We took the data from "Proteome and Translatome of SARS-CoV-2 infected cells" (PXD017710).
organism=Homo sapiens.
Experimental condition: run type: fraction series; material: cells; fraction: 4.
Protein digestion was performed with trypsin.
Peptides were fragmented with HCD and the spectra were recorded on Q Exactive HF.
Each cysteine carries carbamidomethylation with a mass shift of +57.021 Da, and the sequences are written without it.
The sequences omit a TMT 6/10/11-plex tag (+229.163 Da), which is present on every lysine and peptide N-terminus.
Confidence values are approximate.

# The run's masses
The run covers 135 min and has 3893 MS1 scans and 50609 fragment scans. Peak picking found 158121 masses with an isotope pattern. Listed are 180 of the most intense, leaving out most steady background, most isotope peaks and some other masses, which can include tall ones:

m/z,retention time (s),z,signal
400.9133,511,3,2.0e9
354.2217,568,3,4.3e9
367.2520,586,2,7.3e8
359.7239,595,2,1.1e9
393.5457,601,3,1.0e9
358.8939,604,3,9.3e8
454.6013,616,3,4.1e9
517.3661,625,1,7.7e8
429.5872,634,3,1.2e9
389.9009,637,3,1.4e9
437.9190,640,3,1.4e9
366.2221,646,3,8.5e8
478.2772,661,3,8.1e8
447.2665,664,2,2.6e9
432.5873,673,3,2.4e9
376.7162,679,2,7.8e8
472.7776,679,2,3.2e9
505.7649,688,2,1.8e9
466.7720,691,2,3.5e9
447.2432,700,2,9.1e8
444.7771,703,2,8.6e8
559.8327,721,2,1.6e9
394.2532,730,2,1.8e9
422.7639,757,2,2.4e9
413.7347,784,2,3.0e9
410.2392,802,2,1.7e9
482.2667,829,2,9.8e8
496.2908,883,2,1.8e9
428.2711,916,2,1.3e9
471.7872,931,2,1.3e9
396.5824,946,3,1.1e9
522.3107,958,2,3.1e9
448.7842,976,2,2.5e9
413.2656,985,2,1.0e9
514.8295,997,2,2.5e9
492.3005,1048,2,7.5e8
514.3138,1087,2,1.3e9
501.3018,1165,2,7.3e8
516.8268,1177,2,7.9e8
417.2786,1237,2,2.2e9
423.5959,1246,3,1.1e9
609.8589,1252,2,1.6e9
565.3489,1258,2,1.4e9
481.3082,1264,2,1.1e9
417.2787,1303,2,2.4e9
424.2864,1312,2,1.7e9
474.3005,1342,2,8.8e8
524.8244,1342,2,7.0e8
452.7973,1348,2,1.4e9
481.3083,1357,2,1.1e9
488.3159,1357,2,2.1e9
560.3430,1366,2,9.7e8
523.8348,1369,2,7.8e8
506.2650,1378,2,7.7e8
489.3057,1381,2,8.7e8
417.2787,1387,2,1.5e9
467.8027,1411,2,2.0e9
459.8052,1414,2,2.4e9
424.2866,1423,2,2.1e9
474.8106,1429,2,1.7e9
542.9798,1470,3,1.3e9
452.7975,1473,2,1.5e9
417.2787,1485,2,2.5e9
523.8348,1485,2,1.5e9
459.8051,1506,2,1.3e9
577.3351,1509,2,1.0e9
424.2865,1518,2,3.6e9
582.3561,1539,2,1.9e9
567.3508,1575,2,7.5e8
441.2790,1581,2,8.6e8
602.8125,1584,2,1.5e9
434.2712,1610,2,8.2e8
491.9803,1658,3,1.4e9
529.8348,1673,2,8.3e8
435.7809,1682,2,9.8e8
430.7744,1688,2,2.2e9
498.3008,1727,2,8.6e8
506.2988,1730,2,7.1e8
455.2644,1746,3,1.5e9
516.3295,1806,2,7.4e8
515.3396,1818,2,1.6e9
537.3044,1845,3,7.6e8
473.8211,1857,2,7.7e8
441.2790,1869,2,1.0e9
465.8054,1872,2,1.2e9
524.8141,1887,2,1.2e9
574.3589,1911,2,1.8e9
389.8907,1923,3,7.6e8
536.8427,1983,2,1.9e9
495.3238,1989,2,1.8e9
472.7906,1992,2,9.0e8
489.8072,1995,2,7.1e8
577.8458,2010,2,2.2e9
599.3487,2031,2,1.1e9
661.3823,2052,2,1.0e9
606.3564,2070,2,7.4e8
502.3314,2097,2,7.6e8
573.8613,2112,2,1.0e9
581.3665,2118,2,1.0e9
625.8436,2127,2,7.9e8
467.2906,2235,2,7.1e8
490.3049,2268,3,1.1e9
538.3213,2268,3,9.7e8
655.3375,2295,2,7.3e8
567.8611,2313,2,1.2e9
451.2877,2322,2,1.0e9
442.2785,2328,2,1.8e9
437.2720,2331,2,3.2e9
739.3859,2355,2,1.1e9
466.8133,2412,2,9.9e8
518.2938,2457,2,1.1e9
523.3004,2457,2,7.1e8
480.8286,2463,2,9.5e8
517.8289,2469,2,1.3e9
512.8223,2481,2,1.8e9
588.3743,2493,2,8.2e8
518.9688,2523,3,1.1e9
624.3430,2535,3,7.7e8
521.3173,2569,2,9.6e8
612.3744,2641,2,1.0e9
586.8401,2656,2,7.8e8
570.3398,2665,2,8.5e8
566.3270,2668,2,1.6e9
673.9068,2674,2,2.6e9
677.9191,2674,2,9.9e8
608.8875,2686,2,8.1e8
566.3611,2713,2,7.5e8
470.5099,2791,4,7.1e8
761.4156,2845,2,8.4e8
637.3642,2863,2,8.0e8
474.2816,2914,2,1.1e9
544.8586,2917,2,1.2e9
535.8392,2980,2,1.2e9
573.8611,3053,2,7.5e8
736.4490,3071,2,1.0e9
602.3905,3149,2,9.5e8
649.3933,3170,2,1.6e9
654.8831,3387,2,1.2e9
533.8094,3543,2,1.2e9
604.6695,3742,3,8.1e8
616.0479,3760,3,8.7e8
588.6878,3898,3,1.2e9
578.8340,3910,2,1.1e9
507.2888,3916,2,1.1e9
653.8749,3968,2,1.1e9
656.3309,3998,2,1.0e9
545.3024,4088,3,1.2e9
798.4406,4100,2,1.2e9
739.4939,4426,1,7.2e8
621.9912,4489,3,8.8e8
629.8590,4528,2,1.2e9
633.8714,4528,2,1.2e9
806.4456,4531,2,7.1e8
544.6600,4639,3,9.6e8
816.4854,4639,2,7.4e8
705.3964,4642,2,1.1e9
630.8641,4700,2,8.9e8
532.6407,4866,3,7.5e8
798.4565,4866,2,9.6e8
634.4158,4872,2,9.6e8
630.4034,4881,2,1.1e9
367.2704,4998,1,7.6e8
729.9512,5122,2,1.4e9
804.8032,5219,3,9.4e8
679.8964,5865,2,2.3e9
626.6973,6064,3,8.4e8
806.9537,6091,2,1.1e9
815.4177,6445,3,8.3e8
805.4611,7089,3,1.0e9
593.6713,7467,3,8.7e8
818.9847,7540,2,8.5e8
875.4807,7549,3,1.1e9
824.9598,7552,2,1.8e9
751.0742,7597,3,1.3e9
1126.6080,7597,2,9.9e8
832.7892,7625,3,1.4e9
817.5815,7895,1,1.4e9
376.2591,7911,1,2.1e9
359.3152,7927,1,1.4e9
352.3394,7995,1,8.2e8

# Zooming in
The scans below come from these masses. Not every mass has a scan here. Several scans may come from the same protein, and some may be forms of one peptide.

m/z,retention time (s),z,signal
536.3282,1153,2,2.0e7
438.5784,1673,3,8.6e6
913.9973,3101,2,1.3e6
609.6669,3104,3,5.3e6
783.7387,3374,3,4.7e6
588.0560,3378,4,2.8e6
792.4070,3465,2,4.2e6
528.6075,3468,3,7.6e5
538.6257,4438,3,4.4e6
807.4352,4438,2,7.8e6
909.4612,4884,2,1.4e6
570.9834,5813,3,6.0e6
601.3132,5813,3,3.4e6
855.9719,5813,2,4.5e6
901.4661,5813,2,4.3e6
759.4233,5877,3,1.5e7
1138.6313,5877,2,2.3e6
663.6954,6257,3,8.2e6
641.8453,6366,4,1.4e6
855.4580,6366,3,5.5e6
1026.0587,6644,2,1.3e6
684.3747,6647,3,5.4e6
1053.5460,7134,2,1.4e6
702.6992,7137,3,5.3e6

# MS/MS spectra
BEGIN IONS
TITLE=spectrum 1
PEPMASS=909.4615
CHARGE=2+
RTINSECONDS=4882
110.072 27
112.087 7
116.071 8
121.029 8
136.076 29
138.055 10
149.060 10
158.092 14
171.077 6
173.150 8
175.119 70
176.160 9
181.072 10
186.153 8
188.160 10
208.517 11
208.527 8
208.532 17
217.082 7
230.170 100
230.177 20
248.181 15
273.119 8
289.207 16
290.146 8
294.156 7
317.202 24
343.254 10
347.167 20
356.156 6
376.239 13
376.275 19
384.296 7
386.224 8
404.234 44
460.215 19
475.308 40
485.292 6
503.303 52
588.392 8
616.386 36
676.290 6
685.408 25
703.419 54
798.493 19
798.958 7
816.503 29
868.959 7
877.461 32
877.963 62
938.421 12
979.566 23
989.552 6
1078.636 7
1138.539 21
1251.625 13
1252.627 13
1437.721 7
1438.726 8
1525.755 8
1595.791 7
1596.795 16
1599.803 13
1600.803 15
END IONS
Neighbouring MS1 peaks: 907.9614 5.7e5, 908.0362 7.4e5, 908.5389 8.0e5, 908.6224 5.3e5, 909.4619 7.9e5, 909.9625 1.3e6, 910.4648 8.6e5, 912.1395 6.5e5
Peak annotations: y1 at 175.119 | y2 at 290.146 | b1 at 317.202 | b2 at 404.234 | b3 at 503.303 | b4 at 616.386 | b5 at 703.419 | b6 at 816.503 | b7 at 979.566 | b8 at 1078.636 | y1-NH3 at 158.092 | y2-NH3 at 273.119 | y4-CH4SO at 460.215 | y6-CH4SO at 676.290 | y8-CH4SO at 938.421 | y10-CH4SO at 1138.539 | y11-CH4SO at 1251.625 | y13-CH4SO at 1437.721 | b2-H2O at 386.224 | b3-H2O at 485.292 | b5-H2O at 685.408 | b6-H2O at 798.493 | a1 at 289.207 | a2 at 376.239 | a3 at 475.308 | a4 at 588.392 | precursor-CH4SO++ at 877.461 | int SE at 217.082 | imm(R-NH3) at 112.087 | imm(Y) at 136.076 | cleaved tag at 230.170 | precursor-CH4SO++ M+1 at 877.963 | y11-CH4SO M+1 at 1252.627 | y13-CH4SO M+1 at 1438.726
First choice: SSVISIYVSESM[Oxidation]DR (confident)
Source protein: Desmoglein-2 (DSG2, Q14126)

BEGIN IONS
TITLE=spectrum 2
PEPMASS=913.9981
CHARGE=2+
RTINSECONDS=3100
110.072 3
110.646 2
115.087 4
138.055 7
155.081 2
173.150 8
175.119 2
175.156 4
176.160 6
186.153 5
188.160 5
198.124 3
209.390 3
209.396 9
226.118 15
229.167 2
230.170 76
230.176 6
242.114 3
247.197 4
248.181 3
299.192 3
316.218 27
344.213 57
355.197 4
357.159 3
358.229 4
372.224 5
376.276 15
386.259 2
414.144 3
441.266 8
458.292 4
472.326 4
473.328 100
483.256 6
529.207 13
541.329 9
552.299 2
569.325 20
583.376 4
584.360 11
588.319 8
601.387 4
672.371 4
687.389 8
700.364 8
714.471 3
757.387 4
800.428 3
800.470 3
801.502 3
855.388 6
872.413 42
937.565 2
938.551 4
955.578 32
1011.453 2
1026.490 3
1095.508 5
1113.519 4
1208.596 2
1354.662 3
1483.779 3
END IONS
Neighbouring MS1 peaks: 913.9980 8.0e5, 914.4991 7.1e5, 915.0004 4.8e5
Peak annotations: y1 at 376.276 | y2 at 473.328 | y3 at 601.387 | y4 at 714.471 | y5 at 801.502 | y7 at 955.578 | y12 at 1483.779 | b1 at 344.213 | b2 at 441.266 | b3 at 569.325 | b4 at 700.364 | b5 at 757.387 | b6 at 872.413 | b8 at 1026.490 | b9 at 1113.519 | b11 at 1354.662 | y3-H2O at 583.376 | y3-NH3 at 584.360 | y7-H2O at 937.565 | y7-NH3 at 938.551 | b3-NH3 at 552.299 | b6-NH3 at 855.388 | b9-H2O at 1095.508 | b10-H2O at 1208.596 | a1 at 316.218 | a3 at 541.329 | a4 at 672.371 | int PG at 155.081 | int PQ-CO at 198.124 | int PQ at 226.118 | int PGS at 242.114 | int PGSL at 355.197 | int PQM at 357.159 | int PGSLQ at 483.256 | int PQMGD at 529.207 | cleaved tag at 230.170
First choice: NPQMGDPGSLQPK (confident)
Source protein: Formin-binding protein 1-like (FNBP1L, Q5T0N5)

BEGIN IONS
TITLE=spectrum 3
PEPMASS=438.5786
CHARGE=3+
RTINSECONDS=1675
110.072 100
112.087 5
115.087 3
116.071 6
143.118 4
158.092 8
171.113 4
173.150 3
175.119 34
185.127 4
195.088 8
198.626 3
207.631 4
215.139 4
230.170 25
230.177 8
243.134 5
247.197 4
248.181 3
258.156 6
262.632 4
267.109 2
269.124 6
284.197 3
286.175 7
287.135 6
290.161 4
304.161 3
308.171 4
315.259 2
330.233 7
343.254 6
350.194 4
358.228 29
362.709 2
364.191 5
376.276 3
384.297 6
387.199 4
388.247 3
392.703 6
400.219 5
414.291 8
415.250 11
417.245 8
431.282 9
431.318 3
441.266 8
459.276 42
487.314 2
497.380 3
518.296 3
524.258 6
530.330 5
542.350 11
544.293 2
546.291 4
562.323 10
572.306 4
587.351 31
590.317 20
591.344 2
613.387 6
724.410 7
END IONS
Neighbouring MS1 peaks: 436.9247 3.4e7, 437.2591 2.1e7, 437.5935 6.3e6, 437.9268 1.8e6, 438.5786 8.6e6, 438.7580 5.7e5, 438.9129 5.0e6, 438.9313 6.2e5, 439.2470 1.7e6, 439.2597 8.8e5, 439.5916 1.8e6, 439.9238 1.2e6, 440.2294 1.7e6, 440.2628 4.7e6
Peak annotations: y1 at 175.119 | y2 at 304.161 | y3 at 417.245 | y4 at 530.330 | y5 at 587.351 | y6 at 724.410 | y6++ at 362.709 | b1 at 358.228 | b2 at 459.276 | b3 at 590.317 | b4++ at 364.191 | b5++ at 392.703 | y1-NH3 at 158.092 | y2-NH3 at 287.135 | y3-NH3 at 400.219 | b2-H2O at 441.266 | b3-H2O at 572.306 | a1 at 330.233 | a2 at 431.282 | a3 at 562.323 | int GI-CO at 143.118 | int GI at 171.113 | int HG at 195.088 | int LE-CO at 215.139 | int LE at 243.134 | int GIL at 284.197 | int HGI at 308.171 | imm(H) at 110.072 | imm(R-NH3) at 112.087 | cleaved tag at 230.170
First choice: QTMHGILER (confident)
Source protein: Fructose-2,6-bisphosphatase TIGAR (TIGAR, Q9NQ88)

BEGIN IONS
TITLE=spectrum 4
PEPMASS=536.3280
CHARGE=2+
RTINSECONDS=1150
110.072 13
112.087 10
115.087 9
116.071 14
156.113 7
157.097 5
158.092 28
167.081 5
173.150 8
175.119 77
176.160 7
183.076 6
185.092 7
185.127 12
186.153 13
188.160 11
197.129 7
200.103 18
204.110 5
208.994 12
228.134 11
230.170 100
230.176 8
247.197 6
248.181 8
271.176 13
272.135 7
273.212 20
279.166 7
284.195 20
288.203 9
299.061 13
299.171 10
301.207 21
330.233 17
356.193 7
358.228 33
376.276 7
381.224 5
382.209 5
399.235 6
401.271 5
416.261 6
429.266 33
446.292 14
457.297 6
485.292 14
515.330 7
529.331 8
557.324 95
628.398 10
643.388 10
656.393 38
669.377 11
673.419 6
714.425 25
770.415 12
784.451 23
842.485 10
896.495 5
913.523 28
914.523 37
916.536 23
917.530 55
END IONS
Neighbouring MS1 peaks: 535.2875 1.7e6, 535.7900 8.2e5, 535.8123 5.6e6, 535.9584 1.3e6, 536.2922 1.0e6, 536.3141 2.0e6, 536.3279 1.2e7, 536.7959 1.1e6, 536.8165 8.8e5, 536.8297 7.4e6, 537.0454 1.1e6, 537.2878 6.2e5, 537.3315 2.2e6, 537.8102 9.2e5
Peak annotations: y1 at 175.119 | y2 at 288.203 | y3 at 416.261 | y4 at 515.330 | y5 at 643.388 | y6 at 714.425 | b1 at 358.228 | b2 at 429.266 | b3 at 557.324 | b4 at 656.393 | b5 at 784.451 | y1-NH3 at 158.092 | y2-NH3 at 271.176 | y3-NH3 at 399.235 | a1 at 330.233 | a2 at 401.271 | a3 at 529.331 | a4 at 628.398 | int AQV at 299.171 | int QVQ at 356.193 | imm(R-NH3) at 112.087 | cleaved tag at 230.170
First choice: QAQVQIR (confident)
Source protein: Desmoglein-2 (DSG2, Q14126)

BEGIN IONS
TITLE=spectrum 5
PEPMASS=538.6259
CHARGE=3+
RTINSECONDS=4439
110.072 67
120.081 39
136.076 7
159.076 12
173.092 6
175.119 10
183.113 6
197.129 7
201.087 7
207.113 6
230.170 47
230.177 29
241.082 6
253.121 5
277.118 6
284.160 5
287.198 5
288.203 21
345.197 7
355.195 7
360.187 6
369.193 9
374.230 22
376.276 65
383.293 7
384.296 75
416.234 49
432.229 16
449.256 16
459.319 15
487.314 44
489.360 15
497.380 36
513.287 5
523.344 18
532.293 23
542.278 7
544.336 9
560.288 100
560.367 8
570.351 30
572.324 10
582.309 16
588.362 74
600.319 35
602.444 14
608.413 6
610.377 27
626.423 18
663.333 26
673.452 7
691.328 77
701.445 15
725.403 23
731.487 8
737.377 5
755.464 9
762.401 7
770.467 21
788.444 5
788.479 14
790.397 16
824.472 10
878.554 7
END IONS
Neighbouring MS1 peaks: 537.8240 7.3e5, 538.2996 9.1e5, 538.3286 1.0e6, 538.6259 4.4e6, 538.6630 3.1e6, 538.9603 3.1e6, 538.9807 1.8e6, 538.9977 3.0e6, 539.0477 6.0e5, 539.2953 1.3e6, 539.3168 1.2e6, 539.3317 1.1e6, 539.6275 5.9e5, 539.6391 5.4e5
Peak annotations: y1 at 376.276 | y2 at 523.344 | y3 at 610.377 | y4 at 725.403 | y5 at 824.472 | b1 at 345.197 | b2 at 432.229 | b3 at 560.288 | b4 at 691.328 | b5 at 790.397 | b3-H2O at 542.278 | a3 at 532.293 | a4 at 663.333 | a5 at 762.401 | imm(F) at 120.081 | cleaved tag at 230.170
First choice: DSQMVVDSFK (confident)
Source protein: Formin-binding protein 1-like (FNBP1L, Q5T0N5)
Probably mixed in: ADPSHFELLK (3+), giving b2 at 416.234 | y2 at 489.360 | b3 at 513.287 | b4 at 600.319 | y3 at 602.444 | y4 at 731.487 | b5 at 737.377 | y5 at 878.554

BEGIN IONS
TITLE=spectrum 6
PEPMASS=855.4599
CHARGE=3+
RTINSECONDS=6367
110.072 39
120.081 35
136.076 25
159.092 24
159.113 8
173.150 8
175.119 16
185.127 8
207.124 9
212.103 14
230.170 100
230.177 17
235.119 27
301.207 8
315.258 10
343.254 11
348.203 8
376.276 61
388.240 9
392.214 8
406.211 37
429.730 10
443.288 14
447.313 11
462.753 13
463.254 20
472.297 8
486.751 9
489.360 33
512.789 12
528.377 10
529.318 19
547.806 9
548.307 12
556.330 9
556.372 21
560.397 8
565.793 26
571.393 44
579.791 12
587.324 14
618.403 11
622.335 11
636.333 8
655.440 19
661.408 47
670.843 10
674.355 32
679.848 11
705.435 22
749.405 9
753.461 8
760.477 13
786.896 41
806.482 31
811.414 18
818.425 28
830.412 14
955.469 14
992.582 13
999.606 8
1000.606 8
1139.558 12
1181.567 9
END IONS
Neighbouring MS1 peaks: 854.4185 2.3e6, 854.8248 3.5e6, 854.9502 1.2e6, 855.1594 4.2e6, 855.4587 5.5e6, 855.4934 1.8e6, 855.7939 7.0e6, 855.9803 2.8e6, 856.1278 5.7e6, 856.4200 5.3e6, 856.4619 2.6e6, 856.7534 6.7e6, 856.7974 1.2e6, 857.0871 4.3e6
Peak annotations: y1 at 376.276 | y2 at 489.360 | y3 at 618.403 | y4 at 705.435 | y5 at 806.482 | y7 at 992.582 | b1 at 343.254 | b2 at 472.297 | b3 at 587.324 | b5++ at 429.730 | b6++ at 486.751 | b7++ at 579.791 | b8++ at 636.333 | b9++ at 679.848 | b11++ at 786.896 | b12++ at 830.412 | b6-NH3 at 955.469 | b9-H2O++ at 670.843 | a1 at 315.258 | imm(W) at 159.092 | cleaved tag at 230.170
First choice: LEDRDNWISVDSVTSEIK (confident)
Source protein: Desmoglein-2 (DSG2, Q14126)

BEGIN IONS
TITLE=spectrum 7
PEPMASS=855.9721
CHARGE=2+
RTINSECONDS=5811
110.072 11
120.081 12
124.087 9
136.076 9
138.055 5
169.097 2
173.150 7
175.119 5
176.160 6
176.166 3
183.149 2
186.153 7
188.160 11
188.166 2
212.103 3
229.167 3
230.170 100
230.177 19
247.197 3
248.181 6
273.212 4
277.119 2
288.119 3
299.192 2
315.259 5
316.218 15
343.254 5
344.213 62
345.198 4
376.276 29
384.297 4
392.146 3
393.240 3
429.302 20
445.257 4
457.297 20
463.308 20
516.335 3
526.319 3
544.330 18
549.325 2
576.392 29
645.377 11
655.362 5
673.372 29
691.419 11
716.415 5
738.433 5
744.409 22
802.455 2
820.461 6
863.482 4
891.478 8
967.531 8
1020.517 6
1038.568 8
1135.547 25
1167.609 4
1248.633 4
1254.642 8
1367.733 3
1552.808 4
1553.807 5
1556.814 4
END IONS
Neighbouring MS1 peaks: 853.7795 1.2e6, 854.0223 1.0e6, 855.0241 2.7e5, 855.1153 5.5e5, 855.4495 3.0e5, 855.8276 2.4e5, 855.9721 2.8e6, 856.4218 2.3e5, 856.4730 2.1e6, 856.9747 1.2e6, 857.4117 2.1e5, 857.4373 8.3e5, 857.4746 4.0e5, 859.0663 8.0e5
Peak annotations: y1 at 376.276 | y2 at 463.308 | y3 at 576.392 | y4 at 691.419 | y5 at 820.461 | y6 at 967.531 | y7 at 1038.568 | y8 at 1167.609 | y9 at 1254.642 | y10 at 1367.733 | b1 at 344.213 | b2 at 457.297 | b3 at 544.330 | b4 at 673.372 | b5 at 744.409 | b6 at 891.478 | b7 at 1020.517 | b8 at 1135.547 | b9 at 1248.633 | y5-H2O at 802.455 | b3-H2O at 526.319 | b4-H2O at 655.362 | a1 at 316.218 | a2 at 429.302 | a3 at 516.335 | a4 at 645.377 | a5 at 716.415 | a6 at 863.482 | int FE at 277.119 | int SEA at 288.119 | int FED at 392.146 | imm(F) at 120.081 | cleaved tag at 230.170
First choice: NISEAFEDLSK (confident)
Source protein: Vacuolar protein-sorting-associated protein 36 (VPS36, Q86VN1)

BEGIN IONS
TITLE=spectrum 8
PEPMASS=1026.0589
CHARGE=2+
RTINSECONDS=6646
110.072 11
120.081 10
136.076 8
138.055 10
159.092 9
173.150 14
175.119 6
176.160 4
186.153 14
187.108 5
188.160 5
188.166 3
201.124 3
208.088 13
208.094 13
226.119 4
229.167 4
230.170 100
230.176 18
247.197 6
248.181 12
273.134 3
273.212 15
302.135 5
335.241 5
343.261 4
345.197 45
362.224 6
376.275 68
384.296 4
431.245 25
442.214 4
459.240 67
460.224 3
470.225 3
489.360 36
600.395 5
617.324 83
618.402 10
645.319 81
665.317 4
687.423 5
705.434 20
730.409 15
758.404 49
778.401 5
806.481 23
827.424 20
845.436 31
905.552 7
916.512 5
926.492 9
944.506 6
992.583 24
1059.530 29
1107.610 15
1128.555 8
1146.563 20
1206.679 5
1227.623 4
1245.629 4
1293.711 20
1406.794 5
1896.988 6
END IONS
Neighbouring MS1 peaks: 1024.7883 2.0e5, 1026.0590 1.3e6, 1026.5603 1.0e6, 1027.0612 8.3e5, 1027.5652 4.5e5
Compared with scan 6, the neutral mass is about 513.25 Da lighter. Shared peaks include scan 6's y1, y2, y3, y4, y5 and y7.
Peak annotations: y1 at 376.275 | y2 at 489.360 | y3 at 618.402 | y4 at 705.434 | y5 at 806.481 | y6 at 905.552 | y7 at 992.583 | y8 at 1107.610 | y9 at 1206.679 | y10 at 1293.711 | y11 at 1406.794 | b1 at 345.197 | b2 at 459.240 | b3 at 645.319 | b4 at 758.404 | b5 at 845.436 | b6 at 944.506 | b7 at 1059.530 | b8 at 1146.563 | b9 at 1245.629 | y3-H2O at 600.395 | y4-H2O at 687.423 | b2-NH3 at 442.214 | b5-H2O at 827.424 | b6-H2O at 926.492 | b8-H2O at 1128.555 | b9-H2O at 1227.623 | a2 at 431.245 | a3 at 617.324 | a4 at 730.409 | a6 at 916.512 | int SV at 187.108 | int IS at 201.124 | int SVD at 302.135 | imm(W) at 159.092 | cleaved tag at 230.170
First choice: DNWISVDSVTSEIK (confident)
Source protein: Desmoglein-2 (DSG2, Q14126)

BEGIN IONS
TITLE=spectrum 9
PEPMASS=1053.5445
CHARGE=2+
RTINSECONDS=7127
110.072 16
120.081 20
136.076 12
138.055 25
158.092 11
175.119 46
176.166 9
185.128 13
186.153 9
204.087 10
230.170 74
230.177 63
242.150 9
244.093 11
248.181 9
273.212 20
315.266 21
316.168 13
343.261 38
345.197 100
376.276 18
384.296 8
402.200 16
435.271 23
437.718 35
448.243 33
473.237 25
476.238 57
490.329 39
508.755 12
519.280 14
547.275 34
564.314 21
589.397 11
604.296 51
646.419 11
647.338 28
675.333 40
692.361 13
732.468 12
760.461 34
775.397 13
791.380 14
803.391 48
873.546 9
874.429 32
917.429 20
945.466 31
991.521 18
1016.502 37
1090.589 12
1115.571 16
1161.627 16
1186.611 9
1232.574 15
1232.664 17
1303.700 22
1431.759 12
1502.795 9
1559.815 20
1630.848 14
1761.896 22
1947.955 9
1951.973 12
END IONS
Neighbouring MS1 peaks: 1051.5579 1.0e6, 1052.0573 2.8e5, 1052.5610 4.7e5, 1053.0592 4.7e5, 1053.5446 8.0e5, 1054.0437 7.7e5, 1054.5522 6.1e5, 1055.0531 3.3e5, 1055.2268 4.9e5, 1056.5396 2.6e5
Peak annotations: y1 at 175.119 | y3 at 435.271 | y4 at 564.314 | y8 at 991.521 | y9 at 1090.589 | y10 at 1161.627 | y11 at 1232.664 | y12 at 1303.700 | y13 at 1431.759 | y14 at 1502.795 | y15 at 1559.815 | y16 at 1630.848 | y17 at 1761.896 | b1 at 345.197 | b2 at 476.238 | b3 at 547.275 | b4 at 604.296 | b5 at 675.333 | b6 at 803.391 | b7 at 874.429 | b8 at 945.466 | b9 at 1016.502 | b10 at 1115.571 | b11 at 1186.611 | y1-NH3 at 158.092 | a2 at 448.243 | a3 at 519.280 | a5 at 647.338 | a6 at 775.397 | int AL at 185.128 | int AAV at 242.150 | int NE at 244.093 | imm(F) at 120.081 | cleaved tag at 230.170
First choice: DMAGAQAAAVALNEEFLR (confident)
Source protein: Desmoglein-2 (DSG2, Q14126)

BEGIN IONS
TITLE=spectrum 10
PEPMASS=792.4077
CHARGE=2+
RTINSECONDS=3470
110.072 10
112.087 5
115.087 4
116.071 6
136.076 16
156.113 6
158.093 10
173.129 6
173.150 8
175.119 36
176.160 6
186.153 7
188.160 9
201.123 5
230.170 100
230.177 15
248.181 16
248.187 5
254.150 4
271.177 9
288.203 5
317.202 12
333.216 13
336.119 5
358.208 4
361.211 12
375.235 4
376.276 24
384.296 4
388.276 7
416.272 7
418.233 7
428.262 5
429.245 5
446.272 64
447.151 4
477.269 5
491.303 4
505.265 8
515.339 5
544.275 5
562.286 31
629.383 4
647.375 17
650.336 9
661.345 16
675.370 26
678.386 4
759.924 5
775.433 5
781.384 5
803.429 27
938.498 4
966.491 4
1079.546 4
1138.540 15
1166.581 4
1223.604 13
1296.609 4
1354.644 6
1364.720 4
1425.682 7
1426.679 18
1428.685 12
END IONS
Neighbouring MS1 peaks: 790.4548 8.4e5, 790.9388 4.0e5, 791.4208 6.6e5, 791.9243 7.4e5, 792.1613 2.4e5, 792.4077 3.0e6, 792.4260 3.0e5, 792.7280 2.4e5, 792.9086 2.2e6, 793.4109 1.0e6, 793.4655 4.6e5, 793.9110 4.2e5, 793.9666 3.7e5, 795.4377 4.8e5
Peak annotations: y1 at 175.119 | y2 at 288.203 | y3 at 375.235 | y4 at 446.272 | y7 at 781.384 | y10 at 1079.546 | y11 at 1166.581 | y12 at 1223.604 | b1 at 361.211 | b2 at 418.233 | b3 at 505.265 | b4 at 562.286 | b5 at 675.370 | b6 at 803.429 | b7 at 966.491 | b9 at 1138.540 | b11 at 1296.609 | y1-NH3 at 158.093 | y2-NH3 at 271.177 | y3-NH3 at 358.208 | y4-H2O at 428.262 | y4-NH3 at 429.245 | b4-H2O at 544.275 | a1 at 333.216 | a3 at 477.269 | a5 at 647.375 | a6 at 775.433 | a7 at 938.498 | int SL-CO at 173.129 | int SL at 201.123 | int YGD at 336.119 | imm(R-NH3) at 112.087 | imm(Y) at 136.076 | cleaved tag at 230.170
First choice: MGSGIQYGDASLR (confident)
Source protein: Ras-related protein Rab-4B (RAB4B, P61018)

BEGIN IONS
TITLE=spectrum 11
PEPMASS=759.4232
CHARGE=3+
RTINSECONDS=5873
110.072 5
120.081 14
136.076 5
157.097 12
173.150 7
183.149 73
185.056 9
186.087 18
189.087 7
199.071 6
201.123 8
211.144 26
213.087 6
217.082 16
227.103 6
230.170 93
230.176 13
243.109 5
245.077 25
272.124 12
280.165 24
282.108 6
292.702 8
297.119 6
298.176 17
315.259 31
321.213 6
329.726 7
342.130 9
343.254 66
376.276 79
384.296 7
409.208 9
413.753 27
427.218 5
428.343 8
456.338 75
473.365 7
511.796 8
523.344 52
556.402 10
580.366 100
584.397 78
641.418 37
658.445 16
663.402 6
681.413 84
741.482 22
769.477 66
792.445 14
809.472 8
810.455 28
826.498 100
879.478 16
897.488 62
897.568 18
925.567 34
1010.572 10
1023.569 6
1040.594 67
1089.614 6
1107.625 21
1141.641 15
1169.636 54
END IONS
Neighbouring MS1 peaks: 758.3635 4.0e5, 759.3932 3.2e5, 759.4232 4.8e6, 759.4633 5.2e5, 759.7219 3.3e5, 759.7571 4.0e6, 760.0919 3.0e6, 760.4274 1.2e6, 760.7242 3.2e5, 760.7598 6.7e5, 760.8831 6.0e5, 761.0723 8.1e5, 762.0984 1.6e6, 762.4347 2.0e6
Peak annotations: y1 at 376.276 | y2 at 523.344 | y3 at 580.366 | y4 at 681.413 | y5 at 810.455 | y6 at 897.488 | y7 at 1010.572 | y8 at 1107.625 | b1 at 343.254 | b2 at 456.338 | b3 at 584.397 | b4 at 641.418 | b5 at 769.477 | b6 at 826.498 | b7 at 925.567 | b8 at 1040.594 | b9 at 1169.636 | y4-H2O at 663.402 | y5-H2O at 792.445 | y6-H2O at 879.478 | y8-H2O at 1089.614 | b6-NH3 at 809.472 | b8-NH3 at 1023.569 | a1 at 315.259 | a2 at 428.343 | a3 at 556.402 | a5 at 741.482 | a7 at 897.568 | a9 at 1141.641 | int GV at 157.097 | int PL-CO at 183.149 | int QG at 186.087 | int SE-CO at 189.087 | int SE-H2O at 199.071 | int LS at 201.123 | int PL at 211.144 | int SE at 217.082 | int EP at 227.103 | int GQG at 243.109 | int DE at 245.077 | int GVD at 272.124 | int PLS-H2O at 280.165 | int PLS at 298.176 | int DEP at 342.130 | int EPLS at 427.218 | imm(F) at 120.081 | cleaved tag at 230.170
First choice: IIQGQGVDEPLSETGFK (confident)
Source protein: Fructose-2,6-bisphosphatase TIGAR (TIGAR, Q9NQ88)

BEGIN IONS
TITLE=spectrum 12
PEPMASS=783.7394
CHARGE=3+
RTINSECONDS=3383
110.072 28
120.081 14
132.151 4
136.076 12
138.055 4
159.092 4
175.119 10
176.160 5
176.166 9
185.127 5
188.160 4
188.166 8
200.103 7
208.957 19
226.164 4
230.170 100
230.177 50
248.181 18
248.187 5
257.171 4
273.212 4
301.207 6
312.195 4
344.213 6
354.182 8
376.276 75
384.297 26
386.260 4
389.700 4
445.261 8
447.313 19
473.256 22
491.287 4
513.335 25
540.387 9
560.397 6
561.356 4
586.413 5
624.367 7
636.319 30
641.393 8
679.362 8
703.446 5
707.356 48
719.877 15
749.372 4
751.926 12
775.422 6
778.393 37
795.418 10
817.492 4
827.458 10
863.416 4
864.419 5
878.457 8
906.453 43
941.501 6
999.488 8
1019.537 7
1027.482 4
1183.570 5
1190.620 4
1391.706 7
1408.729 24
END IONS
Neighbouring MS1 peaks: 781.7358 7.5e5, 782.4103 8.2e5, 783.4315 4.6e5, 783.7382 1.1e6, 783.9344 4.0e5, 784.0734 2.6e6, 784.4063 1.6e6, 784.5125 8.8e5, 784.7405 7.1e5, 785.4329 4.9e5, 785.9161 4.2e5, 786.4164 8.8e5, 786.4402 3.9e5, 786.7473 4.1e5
Peak annotations: y1 at 376.276 | y2 at 513.335 | y2++ at 257.171 | y3 at 641.393 | y5 at 827.458 | y6 at 941.501 | b1 at 344.213 | b2 at 473.256 | b3 at 636.319 | b4 at 707.356 | b5 at 778.393 | b6 at 906.453 | b7 at 1019.537 | y3-NH3 at 624.367 | a2 at 445.261 | a4 at 679.362 | a6 at 878.457 | int AQ at 200.103 | imm(H) at 110.072 | imm(F) at 120.081 | imm(Y) at 136.076 | cleaved tag at 230.170
First choice: NEYAAQLQNFNGEQHK (confident)
Source protein: Formin-binding protein 1-like (FNBP1L, Q5T0N5)

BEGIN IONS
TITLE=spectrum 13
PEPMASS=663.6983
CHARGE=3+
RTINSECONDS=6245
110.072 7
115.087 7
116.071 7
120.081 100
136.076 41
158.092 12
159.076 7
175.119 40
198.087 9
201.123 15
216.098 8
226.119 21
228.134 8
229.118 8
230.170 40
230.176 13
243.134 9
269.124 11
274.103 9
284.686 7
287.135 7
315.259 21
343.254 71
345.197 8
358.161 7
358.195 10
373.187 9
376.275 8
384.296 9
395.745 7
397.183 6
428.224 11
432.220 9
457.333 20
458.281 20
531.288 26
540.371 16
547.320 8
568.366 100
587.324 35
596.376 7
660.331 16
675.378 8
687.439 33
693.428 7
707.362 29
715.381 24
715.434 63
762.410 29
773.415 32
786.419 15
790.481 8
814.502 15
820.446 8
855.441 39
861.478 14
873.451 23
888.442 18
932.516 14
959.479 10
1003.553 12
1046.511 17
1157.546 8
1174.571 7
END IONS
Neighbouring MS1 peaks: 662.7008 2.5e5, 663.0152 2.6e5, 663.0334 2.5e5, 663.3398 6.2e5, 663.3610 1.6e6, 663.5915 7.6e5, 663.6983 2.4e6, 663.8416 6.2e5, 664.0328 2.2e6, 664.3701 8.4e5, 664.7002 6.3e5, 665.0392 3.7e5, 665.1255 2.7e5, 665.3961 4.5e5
Peak annotations: y1 at 175.119 | y5 at 547.320 | y6 at 675.378 | y7 at 762.410 | y8 at 861.478 | y9 at 932.516 | y10 at 1003.553 | b1 at 345.197 | b2 at 458.281 | b3 at 587.324 | b4 at 715.381 | b5 at 786.419 | b6 at 873.451 | y1-NH3 at 158.092 | b6-H2O at 855.441 | int QAS-H2O at 269.124 | int QAS at 287.135 | cleaved tag at 230.170
First choice: DIEQASLAAVSQSLATR (confident)
Source protein: Talin-2 (TLN2, Q9Y4G6)
Probably mixed in: LPQFVQSADLEVQER (3+), giving y3 at 432.220 | y4 at 531.288 | b3 at 568.366 | y5 at 660.331 | b4 at 715.434 | y6 at 773.415 | b5 at 814.502 | y7 at 888.442 | y8 at 959.479 | y9 at 1046.511 | y10 at 1174.571

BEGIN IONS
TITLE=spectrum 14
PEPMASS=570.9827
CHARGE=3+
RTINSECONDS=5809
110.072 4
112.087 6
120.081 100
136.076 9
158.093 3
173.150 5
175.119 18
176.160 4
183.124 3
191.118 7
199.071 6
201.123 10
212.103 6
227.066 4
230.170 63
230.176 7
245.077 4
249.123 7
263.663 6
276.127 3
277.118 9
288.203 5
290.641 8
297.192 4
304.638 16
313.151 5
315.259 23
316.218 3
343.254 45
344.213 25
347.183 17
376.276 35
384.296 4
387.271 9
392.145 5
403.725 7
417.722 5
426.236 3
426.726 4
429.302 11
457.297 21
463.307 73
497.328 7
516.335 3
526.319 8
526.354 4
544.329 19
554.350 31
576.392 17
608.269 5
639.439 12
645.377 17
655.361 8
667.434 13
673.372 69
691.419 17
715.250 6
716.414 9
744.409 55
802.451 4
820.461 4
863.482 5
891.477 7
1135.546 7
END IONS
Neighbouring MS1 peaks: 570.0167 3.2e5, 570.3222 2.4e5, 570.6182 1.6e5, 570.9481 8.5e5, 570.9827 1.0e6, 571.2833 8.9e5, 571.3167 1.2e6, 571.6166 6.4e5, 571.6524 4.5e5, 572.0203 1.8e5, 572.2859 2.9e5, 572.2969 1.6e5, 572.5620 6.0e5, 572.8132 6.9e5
Same neutral mass as scan 7, in a different charge state and at about the same time. Recurring here: scan 7's b5, b6, b8, y1, y2, y3, y4 and y5.
Peak annotations: y1 at 376.276 | y2 at 463.307 | y3 at 576.392 | y4 at 691.419 | y5 at 820.461 | b1 at 344.213 | b2 at 457.297 | b3 at 544.329 | b4 at 673.372 | b5 at 744.409 | b6 at 891.477 | b8 at 1135.546 | y5-H2O at 802.451 | b3-H2O at 526.319 | b4-H2O at 655.361 | a1 at 316.218 | a2 at 429.302 | a3 at 516.335 | a4 at 645.377 | a5 at 716.414 | a6 at 863.482 | int IS at 201.123 | int ED-H2O at 227.066 | int ED at 245.077 | int FE-CO at 249.123 | int FE at 277.118 | int FED at 392.145 | imm(F) at 120.081 | cleaved tag at 230.170
First choice: NISEAFEDLSK (confident)
Source protein: Vacuolar protein-sorting-associated protein 36 (VPS36, Q86VN1)

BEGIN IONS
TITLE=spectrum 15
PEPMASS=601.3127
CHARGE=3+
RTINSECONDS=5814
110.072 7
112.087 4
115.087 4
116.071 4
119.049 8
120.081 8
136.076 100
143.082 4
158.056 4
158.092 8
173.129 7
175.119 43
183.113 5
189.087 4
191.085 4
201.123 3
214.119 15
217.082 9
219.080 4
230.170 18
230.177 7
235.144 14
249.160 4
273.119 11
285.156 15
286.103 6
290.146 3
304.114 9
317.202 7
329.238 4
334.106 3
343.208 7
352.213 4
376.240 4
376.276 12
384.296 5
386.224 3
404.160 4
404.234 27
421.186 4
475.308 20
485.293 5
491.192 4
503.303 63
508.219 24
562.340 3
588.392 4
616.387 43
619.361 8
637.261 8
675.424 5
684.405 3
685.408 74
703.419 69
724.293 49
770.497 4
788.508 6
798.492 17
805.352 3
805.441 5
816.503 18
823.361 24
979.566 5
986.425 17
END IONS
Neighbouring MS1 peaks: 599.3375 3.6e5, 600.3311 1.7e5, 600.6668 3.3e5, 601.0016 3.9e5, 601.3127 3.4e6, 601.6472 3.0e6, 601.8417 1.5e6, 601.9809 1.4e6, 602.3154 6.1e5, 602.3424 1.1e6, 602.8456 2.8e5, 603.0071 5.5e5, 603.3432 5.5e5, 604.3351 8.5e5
Relative to scan 1, this peptide measures about 15.99 Da lighter. Shared peaks include scan 1's b2, b3, b4, b5, b6, b7, y1 and y2.
Peak annotations: y1 at 175.119 | y2 at 290.146 | y3 at 421.186 | y4 at 508.219 | y5 at 637.261 | y6 at 724.293 | y7 at 823.361 | y8 at 986.425 | b1 at 317.202 | b2 at 404.234 | b3 at 503.303 | b4 at 616.387 | b5 at 703.419 | b6 at 816.503 | b7 at 979.566 | y1-NH3 at 158.092 | y2-NH3 at 273.119 | y3-NH3 at 404.160 | y4-NH3 at 491.192 | y7-H2O at 805.352 | b2-H2O at 386.224 | b3-H2O at 485.293 | b5-H2O at 685.408 | b6-H2O at 798.492 | a2 at 376.240 | a3 at 475.308 | a4 at 588.392 | a5 at 675.424 | a6 at 788.508 | int IS-CO at 173.129 | int IS-H2O at 183.113 | int SE-CO at 189.087 | int SM-CO at 191.085 | int IS at 201.123 | int SE at 217.082 | int SM at 219.080 | int SES-H2O at 286.103 | int SES at 304.114 | int SMD at 334.106 | imm(R-NH3) at 112.087 | imm(Y) at 136.076 | cleaved tag at 230.170
First choice: SSVISIYVSESMDR (confident)
Source protein: Desmoglein-2 (DSG2, Q14126)

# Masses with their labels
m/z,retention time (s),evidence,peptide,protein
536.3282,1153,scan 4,QAQVQIR,DSG2
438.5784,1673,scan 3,QTMHGILER,TIGAR
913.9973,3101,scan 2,NPQMGDPGSLQPK,FNBP1L
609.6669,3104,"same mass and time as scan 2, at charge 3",NPQMGDPGSLQPK,FNBP1L
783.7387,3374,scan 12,NEYAAQLQNFNGEQHK,FNBP1L
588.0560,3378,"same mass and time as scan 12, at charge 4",NEYAAQLQNFNGEQHK,FNBP1L
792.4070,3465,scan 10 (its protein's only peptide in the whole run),MGSGIQYGDASLR,RAB4B (rests on one peptide)
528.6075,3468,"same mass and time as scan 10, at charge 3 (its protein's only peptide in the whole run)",MGSGIQYGDASLR,RAB4B (rests on one peptide)
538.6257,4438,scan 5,DSQMVVDSFK,FNBP1L
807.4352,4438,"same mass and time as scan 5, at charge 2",DSQMVVDSFK,FNBP1L
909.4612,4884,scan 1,SSVISIYVSESM[Oxidation]DR,DSG2
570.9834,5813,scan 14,NISEAFEDLSK,VPS36
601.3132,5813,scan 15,SSVISIYVSESMDR,DSG2
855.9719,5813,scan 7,NISEAFEDLSK,VPS36
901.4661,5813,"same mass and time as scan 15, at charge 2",SSVISIYVSESMDR,DSG2
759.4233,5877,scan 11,IIQGQGVDEPLSETGFK,TIGAR
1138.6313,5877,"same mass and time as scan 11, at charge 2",IIQGQGVDEPLSETGFK,TIGAR
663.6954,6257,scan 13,DIEQASLAAVSQSLATR,TLN2
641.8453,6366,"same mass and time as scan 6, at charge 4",LEDRDNWISVDSVTSEIK,DSG2
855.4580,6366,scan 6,LEDRDNWISVDSVTSEIK,DSG2
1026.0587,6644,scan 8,DNWISVDSVTSEIK,DSG2
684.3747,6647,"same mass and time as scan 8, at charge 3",DNWISVDSVTSEIK,DSG2
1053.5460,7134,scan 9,DMAGAQAAAVALNEEFLR,DSG2
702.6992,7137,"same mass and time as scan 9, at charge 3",DMAGAQAAAVALNEEFLR,DSG2

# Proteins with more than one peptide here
- Scans 1, 4, 6, 8, 9 and 15: 5 peptides of Desmoglein-2 (DSG2, Q14126). These scans cover residues 255-261, 390-403, 431-448 and 756-773 of its 1118 residues.
- Scans 2, 5 and 12: 3 peptides of Formin-binding protein 1-like (FNBP1L, Q5T0N5). These scans cover residues 187-202, 263-272 and 438-450 of its 605 residues.
- Scans 3 and 11: 2 peptides of Fructose-2,6-bisphosphatase TIGAR (TIGAR, Q9NQ88). These scans cover residues 21-37 and 64-72 of its 270 residues.